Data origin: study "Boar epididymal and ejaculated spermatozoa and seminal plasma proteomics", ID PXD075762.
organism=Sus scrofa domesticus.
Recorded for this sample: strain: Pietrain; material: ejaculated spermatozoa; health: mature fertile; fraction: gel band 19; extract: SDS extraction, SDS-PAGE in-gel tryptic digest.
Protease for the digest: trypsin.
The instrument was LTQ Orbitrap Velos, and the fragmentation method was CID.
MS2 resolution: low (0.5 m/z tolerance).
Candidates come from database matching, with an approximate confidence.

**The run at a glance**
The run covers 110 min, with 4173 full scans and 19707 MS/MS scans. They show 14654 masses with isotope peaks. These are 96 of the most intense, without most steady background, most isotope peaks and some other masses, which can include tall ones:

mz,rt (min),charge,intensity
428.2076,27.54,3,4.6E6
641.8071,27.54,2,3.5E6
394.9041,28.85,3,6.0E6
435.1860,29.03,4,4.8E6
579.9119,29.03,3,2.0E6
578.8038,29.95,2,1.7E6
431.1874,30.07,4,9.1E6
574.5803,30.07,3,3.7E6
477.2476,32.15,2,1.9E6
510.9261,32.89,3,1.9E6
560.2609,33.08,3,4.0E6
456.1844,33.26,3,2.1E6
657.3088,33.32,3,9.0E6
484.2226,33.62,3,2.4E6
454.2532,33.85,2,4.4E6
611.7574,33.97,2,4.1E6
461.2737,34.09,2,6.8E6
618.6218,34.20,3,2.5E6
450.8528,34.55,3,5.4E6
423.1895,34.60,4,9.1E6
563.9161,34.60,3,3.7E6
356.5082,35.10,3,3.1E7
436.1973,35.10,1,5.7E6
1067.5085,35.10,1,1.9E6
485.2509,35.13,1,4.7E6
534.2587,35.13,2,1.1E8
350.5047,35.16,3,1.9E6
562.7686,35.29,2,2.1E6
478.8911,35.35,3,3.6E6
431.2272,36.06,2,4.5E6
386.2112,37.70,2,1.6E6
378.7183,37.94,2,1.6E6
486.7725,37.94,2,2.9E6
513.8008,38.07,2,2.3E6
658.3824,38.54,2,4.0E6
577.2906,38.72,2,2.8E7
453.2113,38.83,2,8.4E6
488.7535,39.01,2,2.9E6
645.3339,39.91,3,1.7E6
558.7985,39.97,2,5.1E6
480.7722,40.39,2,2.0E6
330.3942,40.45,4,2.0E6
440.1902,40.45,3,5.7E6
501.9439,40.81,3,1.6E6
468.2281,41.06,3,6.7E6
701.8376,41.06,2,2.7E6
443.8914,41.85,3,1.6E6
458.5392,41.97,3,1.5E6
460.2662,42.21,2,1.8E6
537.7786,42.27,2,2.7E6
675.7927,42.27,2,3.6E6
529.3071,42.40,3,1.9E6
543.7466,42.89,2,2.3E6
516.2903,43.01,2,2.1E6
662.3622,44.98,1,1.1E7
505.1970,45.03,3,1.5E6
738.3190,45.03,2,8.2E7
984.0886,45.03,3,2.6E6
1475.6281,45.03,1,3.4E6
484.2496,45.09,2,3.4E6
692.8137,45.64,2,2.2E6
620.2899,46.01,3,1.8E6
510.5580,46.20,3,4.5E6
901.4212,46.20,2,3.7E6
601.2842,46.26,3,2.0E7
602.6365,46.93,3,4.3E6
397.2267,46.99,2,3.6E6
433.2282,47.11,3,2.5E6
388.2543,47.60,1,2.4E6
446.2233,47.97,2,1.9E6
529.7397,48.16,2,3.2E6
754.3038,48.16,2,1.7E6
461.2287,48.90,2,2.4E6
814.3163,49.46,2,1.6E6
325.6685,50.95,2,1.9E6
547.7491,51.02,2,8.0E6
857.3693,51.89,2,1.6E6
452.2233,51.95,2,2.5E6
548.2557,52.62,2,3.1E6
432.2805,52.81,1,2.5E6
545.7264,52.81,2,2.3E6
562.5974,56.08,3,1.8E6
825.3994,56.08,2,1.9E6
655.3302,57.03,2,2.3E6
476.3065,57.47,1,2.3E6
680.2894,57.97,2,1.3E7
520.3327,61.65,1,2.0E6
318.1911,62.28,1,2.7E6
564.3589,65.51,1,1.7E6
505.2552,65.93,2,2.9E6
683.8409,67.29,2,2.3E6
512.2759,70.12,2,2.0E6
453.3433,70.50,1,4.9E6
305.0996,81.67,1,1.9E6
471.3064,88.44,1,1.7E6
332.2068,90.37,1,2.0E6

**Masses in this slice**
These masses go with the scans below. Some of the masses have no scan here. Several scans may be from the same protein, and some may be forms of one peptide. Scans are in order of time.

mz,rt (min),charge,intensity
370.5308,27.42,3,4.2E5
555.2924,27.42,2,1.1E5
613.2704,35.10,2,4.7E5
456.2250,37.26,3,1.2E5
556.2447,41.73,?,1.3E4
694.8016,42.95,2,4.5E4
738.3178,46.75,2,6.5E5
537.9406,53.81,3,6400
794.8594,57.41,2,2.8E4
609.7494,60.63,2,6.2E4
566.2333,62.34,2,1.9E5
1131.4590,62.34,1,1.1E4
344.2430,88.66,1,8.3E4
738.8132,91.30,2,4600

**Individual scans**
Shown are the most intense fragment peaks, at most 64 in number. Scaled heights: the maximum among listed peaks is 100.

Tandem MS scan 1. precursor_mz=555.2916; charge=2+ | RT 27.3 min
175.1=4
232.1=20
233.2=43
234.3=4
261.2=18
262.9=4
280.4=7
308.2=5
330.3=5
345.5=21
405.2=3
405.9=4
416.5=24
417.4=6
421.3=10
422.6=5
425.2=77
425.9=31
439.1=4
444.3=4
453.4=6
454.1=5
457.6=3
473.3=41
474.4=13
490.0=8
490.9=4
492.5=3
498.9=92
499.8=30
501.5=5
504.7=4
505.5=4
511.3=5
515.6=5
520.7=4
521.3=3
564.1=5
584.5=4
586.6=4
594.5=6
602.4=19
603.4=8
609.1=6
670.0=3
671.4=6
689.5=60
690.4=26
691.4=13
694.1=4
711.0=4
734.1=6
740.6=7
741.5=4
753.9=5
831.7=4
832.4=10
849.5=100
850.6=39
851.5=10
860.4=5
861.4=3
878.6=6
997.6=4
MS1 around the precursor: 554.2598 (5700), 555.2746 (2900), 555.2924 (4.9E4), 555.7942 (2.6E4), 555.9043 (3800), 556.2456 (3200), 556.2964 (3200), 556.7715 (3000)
Best hit: IFC[+57.0215]SEKLGR (confident, 99%)
Source protein: Sperm-associated acrosin inhibitor (P26461)
Fragment ions:
175.1=4 "y1"
232.1=20 "y2"
233.2=43 "a2"
234.3=4 "unassigned"
261.2=18 "b2"
262.9=4 "unassigned"
280.4=7 "unassigned"
308.2=5 "unassigned"
330.3=5 "unassigned"
345.5=21 "y6++ or y3"
405.2=3 "unassigned"
405.9=4 "unassigned"
416.5=24 "y7-H2O++"
417.4=6 "unassigned"
421.3=10 "b3"
422.6=5 "unassigned"
425.2=77 "y7++"
425.9=31 "unassigned"
439.1=4 "unassigned"
444.3=4 "unassigned"
453.4=6 "unassigned"
454.1=5 "unassigned"
457.6=3 "unassigned"
473.3=41 "y4"
474.4=13 "y4 isotope"
490.0=8 "unassigned"
490.9=4 "unassigned"
492.5=3 "unassigned"
498.9=92 "y8++"
499.8=30 "unassigned"
501.5=5 "unassigned"
504.7=4 "unassigned"
505.5=4 "unassigned"
511.3=5 "unassigned"
515.6=5 "unassigned"
520.7=4 "unassigned"
521.3=3 "unassigned"
564.1=5 "unassigned"
584.5=4 "y5-H2O"
586.6=4 "unassigned"
594.5=6 "unassigned"
602.4=19 "y5"
603.4=8 "y5 isotope"
609.1=6 "unassigned"
670.0=3 "unassigned"
671.4=6 "y6-H2O"
689.5=60 "y6"
690.4=26 "y6 isotope"
691.4=13 "unassigned"
694.1=4 "unassigned"
711.0=4 "unassigned"
734.1=6 "unassigned"
740.6=7 "unassigned"
741.5=4 "unassigned"
753.9=5 "unassigned"
831.7=4 "unassigned"
832.4=10 "y7-NH3"
849.5=100 "y7"
850.6=39 "y7 isotope"
851.5=10 "unassigned"
860.4=5 "b7-H2O"
861.4=3 "unassigned"
878.6=6 "b7"
997.6=4 "unassigned"

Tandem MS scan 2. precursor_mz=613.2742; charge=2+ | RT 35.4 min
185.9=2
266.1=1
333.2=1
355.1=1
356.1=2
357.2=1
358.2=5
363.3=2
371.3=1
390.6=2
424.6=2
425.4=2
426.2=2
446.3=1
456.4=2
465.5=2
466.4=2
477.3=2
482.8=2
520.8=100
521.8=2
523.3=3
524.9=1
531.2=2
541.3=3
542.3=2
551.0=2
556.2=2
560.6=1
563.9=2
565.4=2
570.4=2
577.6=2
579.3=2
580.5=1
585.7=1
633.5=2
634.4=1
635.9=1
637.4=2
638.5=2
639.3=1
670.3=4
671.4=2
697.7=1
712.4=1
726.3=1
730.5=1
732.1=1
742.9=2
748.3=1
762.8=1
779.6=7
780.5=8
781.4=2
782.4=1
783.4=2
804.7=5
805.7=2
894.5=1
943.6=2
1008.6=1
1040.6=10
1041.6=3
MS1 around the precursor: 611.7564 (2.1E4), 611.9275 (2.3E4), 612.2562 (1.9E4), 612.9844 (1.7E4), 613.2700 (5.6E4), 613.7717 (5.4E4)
Best hit: ANPC[+57.0215]IFC[+57.0215]SEK (fairly confident, 90%)
Source protein: Sperm-associated acrosin inhibitor (P26461)
Fragment ions:
185.9=2 "unassigned"
266.1=1 "unassigned"
333.2=1 "unassigned"
355.1=1 "unassigned"
356.1=2 "unassigned"
357.2=1 "unassigned"
358.2=5 "unassigned"
363.3=2 "unassigned"
371.3=1 "unassigned"
390.6=2 "unassigned"
424.6=2 "unassigned"
425.4=2 "unassigned"
426.2=2 "unassigned"
446.3=1 "unassigned"
456.4=2 "unassigned"
465.5=2 "unassigned"
466.4=2 "unassigned"
477.3=2 "unassigned"
482.8=2 "unassigned"
520.8=100 "y8++"
521.8=2 "unassigned"
523.3=3 "y4"
524.9=1 "unassigned"
531.2=2 "unassigned"
541.3=3 "unassigned"
542.3=2 "unassigned"
551.0=2 "unassigned"
556.2=2 "unassigned"
560.6=1 "unassigned"
563.9=2 "unassigned"
565.4=2 "unassigned"
570.4=2 "unassigned"
577.6=2 "unassigned"
579.3=2 "unassigned"
580.5=1 "unassigned"
585.7=1 "unassigned"
633.5=2 "unassigned"
634.4=1 "unassigned"
635.9=1 "unassigned"
637.4=2 "unassigned"
638.5=2 "unassigned"
639.3=1 "unassigned"
670.3=4 "y5"
671.4=2 "y5 isotope"
697.7=1 "unassigned"
712.4=1 "unassigned"
726.3=1 "unassigned"
730.5=1 "unassigned"
732.1=1 "unassigned"
742.9=2 "unassigned"
748.3=1 "unassigned"
762.8=1 "unassigned"
779.6=7 "unassigned"
780.5=8 "unassigned"
781.4=2 "unassigned"
782.4=1 "unassigned"
783.4=2 "y6"
804.7=5 "unassigned"
805.7=2 "unassigned"
894.5=1 "unassigned"
943.6=2 "unassigned"
1008.6=1 "unassigned"
1040.6=10 "y8"
1041.6=3 "y8 isotope"

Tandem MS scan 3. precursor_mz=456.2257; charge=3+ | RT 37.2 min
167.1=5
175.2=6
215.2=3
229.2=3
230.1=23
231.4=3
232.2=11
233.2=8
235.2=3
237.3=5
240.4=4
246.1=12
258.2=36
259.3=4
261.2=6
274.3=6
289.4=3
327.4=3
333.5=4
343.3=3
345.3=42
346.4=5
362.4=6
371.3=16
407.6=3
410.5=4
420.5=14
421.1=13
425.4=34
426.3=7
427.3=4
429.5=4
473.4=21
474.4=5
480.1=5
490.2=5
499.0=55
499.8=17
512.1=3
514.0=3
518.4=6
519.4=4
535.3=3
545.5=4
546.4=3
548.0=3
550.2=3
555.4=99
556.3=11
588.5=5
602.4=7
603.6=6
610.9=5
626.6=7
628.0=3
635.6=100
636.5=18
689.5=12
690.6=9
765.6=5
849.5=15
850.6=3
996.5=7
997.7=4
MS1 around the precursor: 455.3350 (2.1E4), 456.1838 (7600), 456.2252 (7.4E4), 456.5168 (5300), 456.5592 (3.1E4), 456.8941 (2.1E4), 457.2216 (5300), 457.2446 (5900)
Compared with scan 1, the neutral mass is about 257.09 Da heavier. Recurring here: that scan's y1, y2, y4, y5, y6, y7, y7++ and y8++. Shifted by that mass: scan 1's b2 to 518.4 (b4 here).
Best hit: PC[+57.0215]IFC[+57.0215]SEKLGR (confident, 99%)
Source protein: Sperm-associated acrosin inhibitor (P26461)
Fragment ions:
167.1=5 "unassigned"
175.2=6 "y1"
215.2=3 "y2-NH3"
229.2=3 "unassigned"
230.1=23 "a2"
231.4=3 "unassigned"
232.2=11 "y2"
233.2=8 "unassigned"
235.2=3 "unassigned"
237.3=5 "unassigned"
240.4=4 "unassigned"
246.1=12 "unassigned"
258.2=36 "b2"
259.3=4 "unassigned"
261.2=6 "unassigned"
274.3=6 "unassigned"
289.4=3 "unassigned"
327.4=3 "unassigned"
333.5=4 "unassigned"
343.3=3 "a3"
345.3=42 "y3"
346.4=5 "unassigned"
362.4=6 "unassigned"
371.3=16 "b3"
407.6=3 "unassigned"
410.5=4 "unassigned"
420.5=14 "unassigned"
421.1=13 "unassigned"
425.4=34 "y7++"
426.3=7 "unassigned"
427.3=4 "unassigned"
429.5=4 "unassigned"
473.4=21 "y4"
474.4=5 "y4 isotope"
480.1=5 "unassigned"
490.2=5 "unassigned"
499.0=55 "y8++"
499.8=17 "unassigned"
512.1=3 "unassigned"
514.0=3 "unassigned"
518.4=6 "b4"
519.4=4 "unassigned"
535.3=3 "unassigned"
545.5=4 "unassigned"
546.4=3 "unassigned"
548.0=3 "unassigned"
550.2=3 "unassigned"
555.4=99 "y9++"
556.3=11 "unassigned"
588.5=5 "unassigned"
602.4=7 "y5"
603.6=6 "unassigned"
610.9=5 "unassigned"
626.6=7 "unassigned"
628.0=3 "unassigned"
635.6=100 "y10++"
636.5=18 "unassigned"
689.5=12 "y6"
690.6=9 "unassigned"
765.6=5 "unassigned"
849.5=15 "y7"
850.6=3 "y7 isotope"
996.5=7 "y8"
997.7=4 "y8 isotope"

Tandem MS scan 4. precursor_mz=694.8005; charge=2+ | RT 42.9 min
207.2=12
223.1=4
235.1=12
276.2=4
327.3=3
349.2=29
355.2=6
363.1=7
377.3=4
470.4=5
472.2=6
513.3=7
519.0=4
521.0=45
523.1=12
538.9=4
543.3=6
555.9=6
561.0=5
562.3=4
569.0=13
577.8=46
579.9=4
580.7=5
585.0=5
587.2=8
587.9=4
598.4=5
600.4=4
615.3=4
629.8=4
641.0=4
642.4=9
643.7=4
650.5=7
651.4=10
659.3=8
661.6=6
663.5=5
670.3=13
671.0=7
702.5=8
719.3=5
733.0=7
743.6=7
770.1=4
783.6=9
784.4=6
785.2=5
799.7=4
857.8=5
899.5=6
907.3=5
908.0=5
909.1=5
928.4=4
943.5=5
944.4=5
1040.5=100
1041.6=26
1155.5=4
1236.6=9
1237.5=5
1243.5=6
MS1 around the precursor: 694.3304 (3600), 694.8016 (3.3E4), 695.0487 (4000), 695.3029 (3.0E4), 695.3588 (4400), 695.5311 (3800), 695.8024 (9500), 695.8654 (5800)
Relative to scan 2, this peptide measures about 163.05 Da heavier. The peaks in common include that scan's y4, y5, y6, y8 and y8++.
Best hit: YANPC[+57.0215]IFC[+57.0215]SEK (confident, 99%)
Source protein: Sperm-associated acrosin inhibitor (P26461)
Fragment ions:
207.2=12 "a2"
223.1=4 "unassigned"
235.1=12 "b2"
276.2=4 "y2"
327.3=3 "unassigned"
349.2=29 "b3"
355.2=6 "unassigned"
363.1=7 "y3"
377.3=4 "unassigned"
470.4=5 "unassigned"
472.2=6 "y7++"
513.3=7 "unassigned"
519.0=4 "unassigned"
521.0=45 "y8++"
523.1=12 "y4"
538.9=4 "unassigned"
543.3=6 "unassigned"
555.9=6 "unassigned"
561.0=5 "unassigned"
562.3=4 "unassigned"
569.0=13 "y9-H2O++"
577.8=46 "y9++"
579.9=4 "unassigned"
580.7=5 "unassigned"
585.0=5 "unassigned"
587.2=8 "unassigned"
587.9=4 "unassigned"
598.4=5 "unassigned"
600.4=4 "unassigned"
615.3=4 "unassigned"
629.8=4 "unassigned"
641.0=4 "unassigned"
642.4=9 "unassigned"
643.7=4 "unassigned"
650.5=7 "unassigned"
651.4=10 "unassigned"
659.3=8 "unassigned"
661.6=6 "unassigned"
663.5=5 "unassigned"
670.3=13 "y5"
671.0=7 "unassigned"
702.5=8 "unassigned"
719.3=5 "b6"
733.0=7 "unassigned"
743.6=7 "unassigned"
770.1=4 "unassigned"
783.6=9 "y6"
784.4=6 "unassigned"
785.2=5 "unassigned"
799.7=4 "unassigned"
857.8=5 "unassigned"
899.5=6 "unassigned"
907.3=5 "unassigned"
908.0=5 "unassigned"
909.1=5 "unassigned"
928.4=4 "unassigned"
943.5=5 "unassigned"
944.4=5 "unassigned"
1040.5=100 "y8"
1041.6=26 "y8 isotope"
1155.5=4 "unassigned"
1236.6=9 "unassigned"
1237.5=5 "unassigned"
1243.5=6 "unassigned"

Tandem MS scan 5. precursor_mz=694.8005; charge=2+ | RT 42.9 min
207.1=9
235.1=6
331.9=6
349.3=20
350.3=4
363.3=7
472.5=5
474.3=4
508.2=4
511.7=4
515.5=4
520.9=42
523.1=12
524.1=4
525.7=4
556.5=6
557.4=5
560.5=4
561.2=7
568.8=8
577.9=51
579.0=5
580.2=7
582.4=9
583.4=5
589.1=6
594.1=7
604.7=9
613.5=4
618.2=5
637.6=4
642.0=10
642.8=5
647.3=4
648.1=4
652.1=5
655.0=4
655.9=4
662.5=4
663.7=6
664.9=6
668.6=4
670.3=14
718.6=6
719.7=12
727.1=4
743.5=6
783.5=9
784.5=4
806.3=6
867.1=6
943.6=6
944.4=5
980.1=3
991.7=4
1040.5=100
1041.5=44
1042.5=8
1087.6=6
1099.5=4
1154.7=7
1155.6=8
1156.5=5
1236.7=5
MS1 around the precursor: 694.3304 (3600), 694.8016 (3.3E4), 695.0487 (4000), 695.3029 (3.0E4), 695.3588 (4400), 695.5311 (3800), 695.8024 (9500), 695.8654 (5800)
The same precursor as scan 4 and at about the same time. The peaks in common include scan 4's b3, y3, y4, y5, y6, y8, y8++ and y9++.
Best hit: YANPC[+57.0215]IFC[+57.0215]SEK (confident, 99%)
Source protein: Sperm-associated acrosin inhibitor (P26461)
Fragment ions:
207.1=9 "a2"
235.1=6 "b2"
331.9=6 "unassigned"
349.3=20 "b3"
350.3=4 "b3 isotope"
363.3=7 "y3"
472.5=5 "unassigned"
474.3=4 "unassigned"
508.2=4 "unassigned"
511.7=4 "unassigned"
515.5=4 "unassigned"
520.9=42 "y8++"
523.1=12 "y4"
524.1=4 "y4 isotope"
525.7=4 "unassigned"
556.5=6 "unassigned"
557.4=5 "unassigned"
560.5=4 "unassigned"
561.2=7 "unassigned"
568.8=8 "unassigned"
577.9=51 "y9++"
579.0=5 "unassigned"
580.2=7 "unassigned"
582.4=9 "unassigned"
583.4=5 "unassigned"
589.1=6 "unassigned"
594.1=7 "unassigned"
604.7=9 "unassigned"
613.5=4 "unassigned"
618.2=5 "unassigned"
637.6=4 "unassigned"
642.0=10 "unassigned"
642.8=5 "unassigned"
647.3=4 "unassigned"
648.1=4 "unassigned"
652.1=5 "unassigned"
655.0=4 "unassigned"
655.9=4 "unassigned"
662.5=4 "unassigned"
663.7=6 "unassigned"
664.9=6 "unassigned"
668.6=4 "unassigned"
670.3=14 "y5"
718.6=6 "unassigned"
719.7=12 "unassigned"
727.1=4 "unassigned"
743.5=6 "unassigned"
783.5=9 "y6"
784.5=4 "y6 isotope"
806.3=6 "unassigned"
867.1=6 "unassigned"
943.6=6 "y7"
944.4=5 "unassigned"
980.1=3 "unassigned"
991.7=4 "unassigned"
1040.5=100 "y8"
1041.5=44 "y8 isotope"
1042.5=8 "unassigned"
1087.6=6 "unassigned"
1099.5=4 "unassigned"
1154.7=7 "y9"
1155.6=8 "unassigned"
1156.5=5 "unassigned"
1236.7=5 "unassigned"

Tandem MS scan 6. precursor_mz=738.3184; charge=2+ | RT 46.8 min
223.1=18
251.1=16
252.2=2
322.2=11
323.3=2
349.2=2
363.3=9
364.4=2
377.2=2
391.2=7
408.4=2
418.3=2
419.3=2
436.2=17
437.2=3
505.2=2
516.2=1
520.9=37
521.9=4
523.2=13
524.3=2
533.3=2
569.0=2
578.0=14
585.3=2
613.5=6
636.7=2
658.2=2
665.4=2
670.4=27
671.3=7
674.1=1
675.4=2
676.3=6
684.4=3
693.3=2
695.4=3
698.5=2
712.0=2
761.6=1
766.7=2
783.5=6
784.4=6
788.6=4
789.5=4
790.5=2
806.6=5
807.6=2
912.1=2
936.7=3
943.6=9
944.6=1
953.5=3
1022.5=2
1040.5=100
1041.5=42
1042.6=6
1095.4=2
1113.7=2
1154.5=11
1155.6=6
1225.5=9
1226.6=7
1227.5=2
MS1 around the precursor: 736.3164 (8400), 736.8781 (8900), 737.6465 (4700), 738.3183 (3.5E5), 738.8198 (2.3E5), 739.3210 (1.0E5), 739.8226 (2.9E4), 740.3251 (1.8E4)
Compared with scan 4, the neutral mass is about 87.04 Da heavier. The peaks in common include scan 4's y3, y4, y5, y6, y8, y8++ and y9++. Moved by the same mass: scan 4's b2 to 322.2 (b3 here), b3 to 436.2 (b4 here).
Best hit: SYANPC[+57.0215]IFC[+57.0215]SEK (confident, 99%)
Source protein: Sperm-associated acrosin inhibitor (P26461)
Fragment ions:
223.1=18 "a2"
251.1=16 "b2"
252.2=2 "unassigned"
322.2=11 "b3"
323.3=2 "unassigned"
349.2=2 "unassigned"
363.3=9 "y3"
364.4=2 "y3 isotope"
377.2=2 "unassigned"
391.2=7 "unassigned"
408.4=2 "a4"
418.3=2 "b4-H2O"
419.3=2 "unassigned"
436.2=17 "b4"
437.2=3 "b4 isotope"
505.2=2 "unassigned"
516.2=1 "b5-NH3"
520.9=37 "y8++"
521.9=4 "unassigned"
523.2=13 "y4"
524.3=2 "y4 isotope"
533.3=2 "b5"
569.0=2 "unassigned"
578.0=14 "y9++"
585.3=2 "unassigned"
613.5=6 "y10++"
636.7=2 "unassigned"
658.2=2 "unassigned"
665.4=2 "unassigned"
670.4=27 "y5"
671.3=7 "y5 isotope"
674.1=1 "unassigned"
675.4=2 "unassigned"
676.3=6 "b6-NH3"
684.4=3 "unassigned"
693.3=2 "b6"
695.4=3 "unassigned"
698.5=2 "unassigned"
712.0=2 "unassigned"
761.6=1 "unassigned"
766.7=2 "unassigned"
783.5=6 "y6"
784.4=6 "unassigned"
788.6=4 "unassigned"
789.5=4 "b7-NH3"
790.5=2 "b7-NH3 isotope"
806.6=5 "unassigned"
807.6=2 "unassigned"
912.1=2 "unassigned"
936.7=3 "unassigned"
943.6=9 "y7"
944.6=1 "y7 isotope"
953.5=3 "b8"
1022.5=2 "y8-H2O"
1040.5=100 "y8"
1041.5=42 "y8 isotope"
1042.6=6 "unassigned"
1095.4=2 "unassigned"
1113.7=2 "unassigned"
1154.5=11 "y9"
1155.6=6 "y9 isotope"
1225.5=9 "y10"
1226.6=7 "y10 isotope"
1227.5=2 "unassigned"

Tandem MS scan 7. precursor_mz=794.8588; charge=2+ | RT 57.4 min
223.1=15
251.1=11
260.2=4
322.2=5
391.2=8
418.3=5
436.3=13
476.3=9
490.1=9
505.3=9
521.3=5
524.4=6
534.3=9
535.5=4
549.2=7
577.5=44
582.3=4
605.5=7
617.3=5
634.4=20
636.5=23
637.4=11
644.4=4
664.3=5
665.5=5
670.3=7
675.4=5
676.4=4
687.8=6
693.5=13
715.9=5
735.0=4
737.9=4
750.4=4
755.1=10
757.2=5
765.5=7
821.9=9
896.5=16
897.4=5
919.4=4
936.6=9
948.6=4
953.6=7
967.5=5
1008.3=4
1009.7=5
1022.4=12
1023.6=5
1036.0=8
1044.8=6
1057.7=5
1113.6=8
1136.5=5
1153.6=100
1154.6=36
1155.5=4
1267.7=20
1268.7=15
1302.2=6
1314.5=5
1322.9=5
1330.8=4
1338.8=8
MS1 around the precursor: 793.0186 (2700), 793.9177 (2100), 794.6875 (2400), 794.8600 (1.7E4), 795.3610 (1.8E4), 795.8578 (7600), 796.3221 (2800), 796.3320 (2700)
Relative to scan 6, this peptide measures about 113.08 Da heavier. Shared peaks include scan 6's b2, b3, b4, b6 and b8. Moved by the same mass, divided by the ion's charge: that scan's y3 to 476.3 (y4 here), y4 to 636.5 (y5 here), y6 to 896.5 (y7 here), y8 to 1153.6 (y9 here), y8++ to 577.5 (y9++ here).
Best hit: SYANPC[+57.0215]IFC[+57.0215]SEKL (confident, 99%)
Source protein: Sperm-associated acrosin inhibitor (P26461)
Fragment ions:
223.1=15 "a2"
251.1=11 "b2"
260.2=4 "y2"
322.2=5 "b3"
391.2=8 "unassigned"
418.3=5 "b4-H2O"
436.3=13 "b4"
476.3=9 "y4"
490.1=9 "unassigned"
505.3=9 "a5"
521.3=5 "unassigned"
524.4=6 "unassigned"
534.3=9 "unassigned"
535.5=4 "unassigned"
549.2=7 "unassigned"
577.5=44 "y9++"
582.3=4 "unassigned"
605.5=7 "unassigned"
617.3=5 "unassigned"
634.4=20 "y10++"
636.5=23 "y5"
637.4=11 "y5 isotope"
644.4=4 "unassigned"
664.3=5 "unassigned"
665.5=5 "unassigned"
670.3=7 "unassigned"
675.4=5 "b6-H2O"
676.4=4 "unassigned"
687.8=6 "unassigned"
693.5=13 "b6"
715.9=5 "unassigned"
735.0=4 "unassigned"
737.9=4 "unassigned"
750.4=4 "unassigned"
755.1=10 "unassigned"
757.2=5 "unassigned"
765.5=7 "y6-H2O"
821.9=9 "unassigned"
896.5=16 "y7"
897.4=5 "y7 isotope"
919.4=4 "unassigned"
936.6=9 "unassigned"
948.6=4 "unassigned"
953.6=7 "b8"
967.5=5 "unassigned"
1008.3=4 "unassigned"
1009.7=5 "unassigned"
1022.4=12 "unassigned"
1023.6=5 "unassigned"
1036.0=8 "unassigned"
1044.8=6 "unassigned"
1057.7=5 "unassigned"
1113.6=8 "b9"
1136.5=5 "unassigned"
1153.6=100 "y9"
1154.6=36 "y9 isotope"
1155.5=4 "unassigned"
1267.7=20 "y10"
1268.7=15 "y10 isotope"
1302.2=6 "unassigned"
1314.5=5 "unassigned"
1322.9=5 "unassigned"
1330.8=4 "unassigned"
1338.8=8 "y11"

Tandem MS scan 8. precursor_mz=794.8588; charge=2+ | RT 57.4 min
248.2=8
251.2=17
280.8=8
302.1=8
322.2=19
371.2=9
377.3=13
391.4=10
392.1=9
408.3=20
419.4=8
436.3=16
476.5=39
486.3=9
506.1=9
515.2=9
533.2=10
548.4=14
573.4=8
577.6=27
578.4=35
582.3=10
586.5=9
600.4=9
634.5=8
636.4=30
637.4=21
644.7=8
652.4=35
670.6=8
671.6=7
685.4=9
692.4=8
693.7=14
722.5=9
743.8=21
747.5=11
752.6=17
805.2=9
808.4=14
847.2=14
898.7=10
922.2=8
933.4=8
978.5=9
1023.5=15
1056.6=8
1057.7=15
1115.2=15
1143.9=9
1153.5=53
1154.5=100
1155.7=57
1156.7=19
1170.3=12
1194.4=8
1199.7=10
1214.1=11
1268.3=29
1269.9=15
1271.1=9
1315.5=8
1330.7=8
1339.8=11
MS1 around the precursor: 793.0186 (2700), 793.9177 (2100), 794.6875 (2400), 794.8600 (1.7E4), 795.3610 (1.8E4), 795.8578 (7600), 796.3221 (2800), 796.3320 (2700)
The same precursor as scan 7 and at about the same time. The peaks in common include that scan's b2, b3, b4, y4, y5, y9 and y10++.
Best hit: SYANPC[+57.0215]IFC[+57.0215]SEKL (confident, 99%)
Source protein: Sperm-associated acrosin inhibitor (P26461)
Fragment ions:
248.2=8 "unassigned"
251.2=17 "b2"
280.8=8 "unassigned"
302.1=8 "unassigned"
322.2=19 "b3"
371.2=9 "unassigned"
377.3=13 "unassigned"
391.4=10 "unassigned"
392.1=9 "unassigned"
408.3=20 "a4"
419.4=8 "unassigned"
436.3=16 "b4"
476.5=39 "y4"
486.3=9 "unassigned"
506.1=9 "unassigned"
515.2=9 "b5-H2O"
533.2=10 "b5"
548.4=14 "unassigned"
573.4=8 "unassigned"
577.6=27 "unassigned"
578.4=35 "unassigned"
582.3=10 "unassigned"
586.5=9 "unassigned"
600.4=9 "unassigned"
634.5=8 "y10++"
636.4=30 "y5"
637.4=21 "unassigned"
644.7=8 "unassigned"
652.4=35 "unassigned"
670.6=8 "unassigned"
671.6=7 "unassigned"
685.4=9 "unassigned"
692.4=8 "unassigned"
693.7=14 "unassigned"
722.5=9 "unassigned"
743.8=21 "unassigned"
747.5=11 "unassigned"
752.6=17 "unassigned"
805.2=9 "unassigned"
808.4=14 "unassigned"
847.2=14 "unassigned"
898.7=10 "unassigned"
922.2=8 "unassigned"
933.4=8 "unassigned"
978.5=9 "unassigned"
1023.5=15 "unassigned"
1056.6=8 "y8"
1057.7=15 "unassigned"
1115.2=15 "unassigned"
1143.9=9 "unassigned"
1153.5=53 "y9"
1154.5=100 "unassigned"
1155.7=57 "unassigned"
1156.7=19 "unassigned"
1170.3=12 "unassigned"
1194.4=8 "unassigned"
1199.7=10 "unassigned"
1214.1=11 "unassigned"
1268.3=29 "unassigned"
1269.9=15 "unassigned"
1271.1=9 "unassigned"
1315.5=8 "unassigned"
1330.7=8 "unassigned"
1339.8=11 "unassigned"

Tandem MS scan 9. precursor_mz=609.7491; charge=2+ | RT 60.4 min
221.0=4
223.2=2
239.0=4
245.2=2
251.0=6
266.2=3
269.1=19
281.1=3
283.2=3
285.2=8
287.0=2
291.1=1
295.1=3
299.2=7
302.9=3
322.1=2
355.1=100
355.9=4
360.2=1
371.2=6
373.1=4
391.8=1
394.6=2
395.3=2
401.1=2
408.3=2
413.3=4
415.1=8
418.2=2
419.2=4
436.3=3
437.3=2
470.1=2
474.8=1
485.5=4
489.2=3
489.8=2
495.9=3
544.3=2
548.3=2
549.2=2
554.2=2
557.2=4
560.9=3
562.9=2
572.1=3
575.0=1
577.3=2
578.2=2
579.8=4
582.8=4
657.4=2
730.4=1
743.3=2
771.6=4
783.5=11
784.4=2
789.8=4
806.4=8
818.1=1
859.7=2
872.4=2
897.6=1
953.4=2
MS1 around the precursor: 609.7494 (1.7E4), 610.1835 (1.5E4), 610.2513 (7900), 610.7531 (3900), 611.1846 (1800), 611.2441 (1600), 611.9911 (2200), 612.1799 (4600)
Relative to scan 6, the neutral mass is about 257.14 Da lighter. Recurring here: that scan's b2, b3 and b4. Shifted by that mass: scan 6's y4 to 266.2 (y2 here), y5 to 413.3 (y3 here), y8 to 783.5 (y6 here).
Best hit: SYANPC[+57.0215]IFC[+57.0215]S (leaning, 70%)
Source protein: Sperm-associated acrosin inhibitor (P26461), if the peptide is right
Fragment ions:
221.0=4 "unassigned"
223.2=2 "unassigned"
239.0=4 "unassigned"
245.2=2 "unassigned"
251.0=6 "b2"
266.2=3 "y2"
269.1=19 "unassigned"
281.1=3 "unassigned"
283.2=3 "unassigned"
285.2=8 "unassigned"
287.0=2 "unassigned"
291.1=1 "unassigned"
295.1=3 "unassigned"
299.2=7 "unassigned"
302.9=3 "unassigned"
322.1=2 "b3"
355.1=100 "unassigned"
355.9=4 "unassigned"
360.2=1 "unassigned"
371.2=6 "unassigned"
373.1=4 "unassigned"
391.8=1 "unassigned"
394.6=2 "unassigned"
395.3=2 "unassigned"
401.1=2 "unassigned"
408.3=2 "unassigned"
413.3=4 "y3"
415.1=8 "unassigned"
418.2=2 "unassigned"
419.2=4 "b4-NH3"
436.3=3 "b4"
437.3=2 "unassigned"
470.1=2 "unassigned"
474.8=1 "unassigned"
485.5=4 "unassigned"
489.2=3 "unassigned"
489.8=2 "unassigned"
495.9=3 "unassigned"
544.3=2 "unassigned"
548.3=2 "unassigned"
549.2=2 "unassigned"
554.2=2 "unassigned"
557.2=4 "unassigned"
560.9=3 "unassigned"
562.9=2 "unassigned"
572.1=3 "unassigned"
575.0=1 "unassigned"
577.3=2 "unassigned"
578.2=2 "unassigned"
579.8=4 "unassigned"
582.8=4 "unassigned"
657.4=2 "unassigned"
730.4=1 "unassigned"
743.3=2 "unassigned"
771.6=4 "unassigned"
783.5=11 "y6"
784.4=2 "y6 isotope"
789.8=4 "unassigned"
806.4=8 "b7"
818.1=1 "unassigned"
859.7=2 "unassigned"
872.4=2 "unassigned"
897.6=1 "unassigned"
953.4=2 "unassigned"

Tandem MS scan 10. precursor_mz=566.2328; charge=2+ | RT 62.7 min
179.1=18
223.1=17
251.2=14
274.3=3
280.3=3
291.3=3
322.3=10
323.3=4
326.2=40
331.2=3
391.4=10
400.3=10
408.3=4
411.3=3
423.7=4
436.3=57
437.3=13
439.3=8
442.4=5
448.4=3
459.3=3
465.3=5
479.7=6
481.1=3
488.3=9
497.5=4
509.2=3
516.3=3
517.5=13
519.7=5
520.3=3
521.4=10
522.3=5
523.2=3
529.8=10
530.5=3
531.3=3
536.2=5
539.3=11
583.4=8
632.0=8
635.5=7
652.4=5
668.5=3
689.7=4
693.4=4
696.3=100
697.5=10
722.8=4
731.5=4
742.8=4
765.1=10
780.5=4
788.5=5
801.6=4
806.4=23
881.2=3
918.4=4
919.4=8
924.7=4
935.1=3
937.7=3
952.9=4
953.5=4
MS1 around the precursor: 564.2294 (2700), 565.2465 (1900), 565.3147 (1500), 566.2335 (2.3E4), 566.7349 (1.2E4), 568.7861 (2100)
Compared with scan 6, the neutral mass is about 344.17 Da lighter. The peaks in common include scan 6's b2, b3, b4, b6 and b8. Shifted by that mass: that scan's y4 to 179.1 (y1 here), y5 to 326.2 (y2 here), y6 to 439.3 (y3 here), y8 to 696.3 (y5 here).
Best hit: SYANPC[+57.0215]IFC[+57.0215] (confident, 99%)
Source protein: Sperm-associated acrosin inhibitor (P26461)
Fragment ions:
179.1=18 "y1"
223.1=17 "a2"
251.2=14 "b2"
274.3=3 "unassigned"
280.3=3 "unassigned"
291.3=3 "unassigned"
322.3=10 "b3"
323.3=4 "unassigned"
326.2=40 "y2"
331.2=3 "unassigned"
391.4=10 "unassigned"
400.3=10 "unassigned"
408.3=4 "unassigned"
411.3=3 "unassigned"
423.7=4 "unassigned"
436.3=57 "b4"
437.3=13 "b4 isotope"
439.3=8 "y3"
442.4=5 "unassigned"
448.4=3 "unassigned"
459.3=3 "unassigned"
465.3=5 "unassigned"
479.7=6 "unassigned"
481.1=3 "unassigned"
488.3=9 "unassigned"
497.5=4 "unassigned"
509.2=3 "unassigned"
516.3=3 "b5-NH3"
517.5=13 "unassigned"
519.7=5 "unassigned"
520.3=3 "unassigned"
521.4=10 "unassigned"
522.3=5 "unassigned"
523.2=3 "unassigned"
529.8=10 "unassigned"
530.5=3 "unassigned"
531.3=3 "unassigned"
536.2=5 "unassigned"
539.3=11 "unassigned"
583.4=8 "unassigned"
632.0=8 "unassigned"
635.5=7 "unassigned"
652.4=5 "unassigned"
668.5=3 "unassigned"
689.7=4 "unassigned"
693.4=4 "b6"
696.3=100 "y5"
697.5=10 "y5 isotope"
722.8=4 "unassigned"
731.5=4 "unassigned"
742.8=4 "unassigned"
765.1=10 "unassigned"
780.5=4 "unassigned"
788.5=5 "unassigned"
801.6=4 "unassigned"
806.4=23 "b7"
881.2=3 "unassigned"
918.4=4 "unassigned"
919.4=8 "unassigned"
924.7=4 "unassigned"
935.1=3 "unassigned"
937.7=3 "unassigned"
952.9=4 "unassigned"
953.5=4 "b8"

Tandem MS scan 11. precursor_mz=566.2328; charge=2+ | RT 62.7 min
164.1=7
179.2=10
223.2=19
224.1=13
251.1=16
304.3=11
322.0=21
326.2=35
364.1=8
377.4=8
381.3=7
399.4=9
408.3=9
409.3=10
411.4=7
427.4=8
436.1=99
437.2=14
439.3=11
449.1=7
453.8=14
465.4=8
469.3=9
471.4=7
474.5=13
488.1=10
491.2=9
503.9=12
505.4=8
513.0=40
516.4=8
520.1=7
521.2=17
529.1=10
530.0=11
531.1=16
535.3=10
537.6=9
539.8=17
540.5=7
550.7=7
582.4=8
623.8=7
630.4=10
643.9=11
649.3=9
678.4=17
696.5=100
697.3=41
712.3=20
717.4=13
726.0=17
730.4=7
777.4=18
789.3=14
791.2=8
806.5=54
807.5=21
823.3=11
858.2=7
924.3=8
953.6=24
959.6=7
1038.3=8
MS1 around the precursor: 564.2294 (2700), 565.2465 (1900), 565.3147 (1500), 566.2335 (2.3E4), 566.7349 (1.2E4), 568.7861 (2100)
Same precursor as scan 10 and at about the same time. The peaks in common include that scan's b3, b4, b7, b8, y1, y2, y3 and y5.
Best hit: SYANPC[+57.0215]IFC[+57.0215] (confident, 99%)
Source protein: Sperm-associated acrosin inhibitor (P26461)
Fragment ions:
164.1=7 "unassigned"
179.2=10 "y1"
223.2=19 "a2"
224.1=13 "unassigned"
251.1=16 "b2"
304.3=11 "b3-H2O"
322.0=21 "b3"
326.2=35 "y2"
364.1=8 "unassigned"
377.4=8 "unassigned"
381.3=7 "unassigned"
399.4=9 "unassigned"
408.3=9 "unassigned"
409.3=10 "unassigned"
411.4=7 "unassigned"
427.4=8 "unassigned"
436.1=99 "b4"
437.2=14 "b4 isotope"
439.3=11 "y3"
449.1=7 "unassigned"
453.8=14 "unassigned"
465.4=8 "unassigned"
469.3=9 "unassigned"
471.4=7 "unassigned"
474.5=13 "unassigned"
488.1=10 "unassigned"
491.2=9 "unassigned"
503.9=12 "unassigned"
505.4=8 "a5"
513.0=40 "unassigned"
516.4=8 "unassigned"
520.1=7 "unassigned"
521.2=17 "unassigned"
529.1=10 "unassigned"
530.0=11 "unassigned"
531.1=16 "unassigned"
535.3=10 "unassigned"
537.6=9 "unassigned"
539.8=17 "unassigned"
540.5=7 "unassigned"
550.7=7 "unassigned"
582.4=8 "unassigned"
623.8=7 "unassigned"
630.4=10 "unassigned"
643.9=11 "unassigned"
649.3=9 "unassigned"
678.4=17 "unassigned"
696.5=100 "y5"
697.3=41 "y5 isotope"
712.3=20 "unassigned"
717.4=13 "unassigned"
726.0=17 "unassigned"
730.4=7 "unassigned"
777.4=18 "unassigned"
789.3=14 "b7-NH3"
791.2=8 "unassigned"
806.5=54 "b7"
807.5=21 "b7 isotope"
823.3=11 "unassigned"
858.2=7 "unassigned"
924.3=8 "unassigned"
953.6=24 "b8"
959.6=7 "unassigned"
1038.3=8 "unassigned"

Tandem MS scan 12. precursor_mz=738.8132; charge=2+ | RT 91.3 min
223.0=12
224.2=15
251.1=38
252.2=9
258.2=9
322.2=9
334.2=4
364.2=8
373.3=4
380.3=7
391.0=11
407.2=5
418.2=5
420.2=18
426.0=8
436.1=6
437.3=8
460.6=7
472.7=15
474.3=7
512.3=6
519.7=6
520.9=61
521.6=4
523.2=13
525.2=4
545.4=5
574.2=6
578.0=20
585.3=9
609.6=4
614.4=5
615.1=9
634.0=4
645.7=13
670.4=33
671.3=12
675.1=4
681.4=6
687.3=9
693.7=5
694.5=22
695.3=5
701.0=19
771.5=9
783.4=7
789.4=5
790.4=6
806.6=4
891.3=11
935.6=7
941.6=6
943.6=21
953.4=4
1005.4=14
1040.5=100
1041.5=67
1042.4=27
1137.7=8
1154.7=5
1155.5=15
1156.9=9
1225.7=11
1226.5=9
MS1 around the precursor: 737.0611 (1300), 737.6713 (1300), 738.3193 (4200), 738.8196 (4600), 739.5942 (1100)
Relative to scan 6, this peptide measures about 0.99 Da heavier. The peaks in common include that scan's b2, b3, y4, y5, y6, y7, y8 and y8++.
Best hit: SYAN[+0.9840]PC[+57.0215]IFC[+57.0215]SEK (fairly confident, 95%)
Source protein: Sperm-associated acrosin inhibitor (P26461)
Fragment ions:
223.0=12 "a2"
224.2=15 "unassigned"
251.1=38 "b2"
252.2=9 "unassigned"
258.2=9 "y2-H2O"
322.2=9 "b3"
334.2=4 "unassigned"
364.2=8 "unassigned"
373.3=4 "unassigned"
380.3=7 "unassigned"
391.0=11 "unassigned"
407.2=5 "unassigned"
418.2=5 "unassigned"
420.2=18 "b4-NH3"
426.0=8 "unassigned"
436.1=6 "unassigned"
437.3=8 "b4"
460.6=7 "unassigned"
472.7=15 "unassigned"
474.3=7 "unassigned"
512.3=6 "unassigned"
519.7=6 "unassigned"
520.9=61 "y8++"
521.6=4 "unassigned"
523.2=13 "y4"
525.2=4 "unassigned"
545.4=5 "unassigned"
574.2=6 "unassigned"
578.0=20 "unassigned"
585.3=9 "unassigned"
609.6=4 "unassigned"
614.4=5 "unassigned"
615.1=9 "unassigned"
634.0=4 "unassigned"
645.7=13 "unassigned"
670.4=33 "y5"
671.3=12 "y5 isotope"
675.1=4 "unassigned"
681.4=6 "unassigned"
687.3=9 "unassigned"
693.7=5 "unassigned"
694.5=22 "b6"
695.3=5 "unassigned"
701.0=19 "unassigned"
771.5=9 "unassigned"
783.4=7 "y6"
789.4=5 "b7-H2O"
790.4=6 "b7-NH3"
806.6=4 "unassigned"
891.3=11 "unassigned"
935.6=7 "unassigned"
941.6=6 "unassigned"
943.6=21 "y7"
953.4=4 "unassigned"
1005.4=14 "unassigned"
1040.5=100 "y8"
1041.5=67 "y8 isotope"
1042.4=27 "unassigned"
1137.7=8 "unassigned"
1154.7=5 "unassigned"
1155.5=15 "y9"
1156.9=9 "unassigned"
1225.7=11 "unassigned"
1226.5=9 "unassigned"

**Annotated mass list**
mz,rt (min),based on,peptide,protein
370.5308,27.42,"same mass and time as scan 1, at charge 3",IFC[+57.0215]SEKLGR,Sperm-associated acrosin inhibitor (P26461)
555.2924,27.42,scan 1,IFC[+57.0215]SEKLGR,Sperm-associated acrosin inhibitor (P26461)
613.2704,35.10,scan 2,ANPC[+57.0215]IFC[+57.0215]SEK,Sperm-associated acrosin inhibitor (P26461)
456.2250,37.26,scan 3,PC[+57.0215]IFC[+57.0215]SEKLGR,Sperm-associated acrosin inhibitor (P26461)
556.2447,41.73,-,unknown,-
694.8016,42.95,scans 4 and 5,YANPC[+57.0215]IFC[+57.0215]SEK,Sperm-associated acrosin inhibitor (P26461)
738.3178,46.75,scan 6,SYANPC[+57.0215]IFC[+57.0215]SEK,Sperm-associated acrosin inhibitor (P26461)
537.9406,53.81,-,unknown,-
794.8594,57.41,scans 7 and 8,SYANPC[+57.0215]IFC[+57.0215]SEKL,Sperm-associated acrosin inhibitor (P26461)
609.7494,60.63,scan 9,SYANPC[+57.0215]IFC[+57.0215]S (uncertain),"Sperm-associated acrosin inhibitor (P26461), if the peptide is right"
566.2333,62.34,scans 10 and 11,SYANPC[+57.0215]IFC[+57.0215],Sperm-associated acrosin inhibitor (P26461)
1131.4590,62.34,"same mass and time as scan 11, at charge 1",SYANPC[+57.0215]IFC[+57.0215],Sperm-associated acrosin inhibitor (P26461)
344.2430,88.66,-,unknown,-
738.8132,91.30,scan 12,SYAN[+0.9840]PC[+57.0215]IFC[+57.0215]SEK,Sperm-associated acrosin inhibitor (P26461)

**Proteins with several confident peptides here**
- Scans 1, 2, 3, 4, 5, 6, 7, 8, 10, 11 and 12: 7 peptides of Sperm-associated acrosin inhibitor (P26461). These scans cover residues 62-76 of its 97 residues. Scan 9 may belong here too.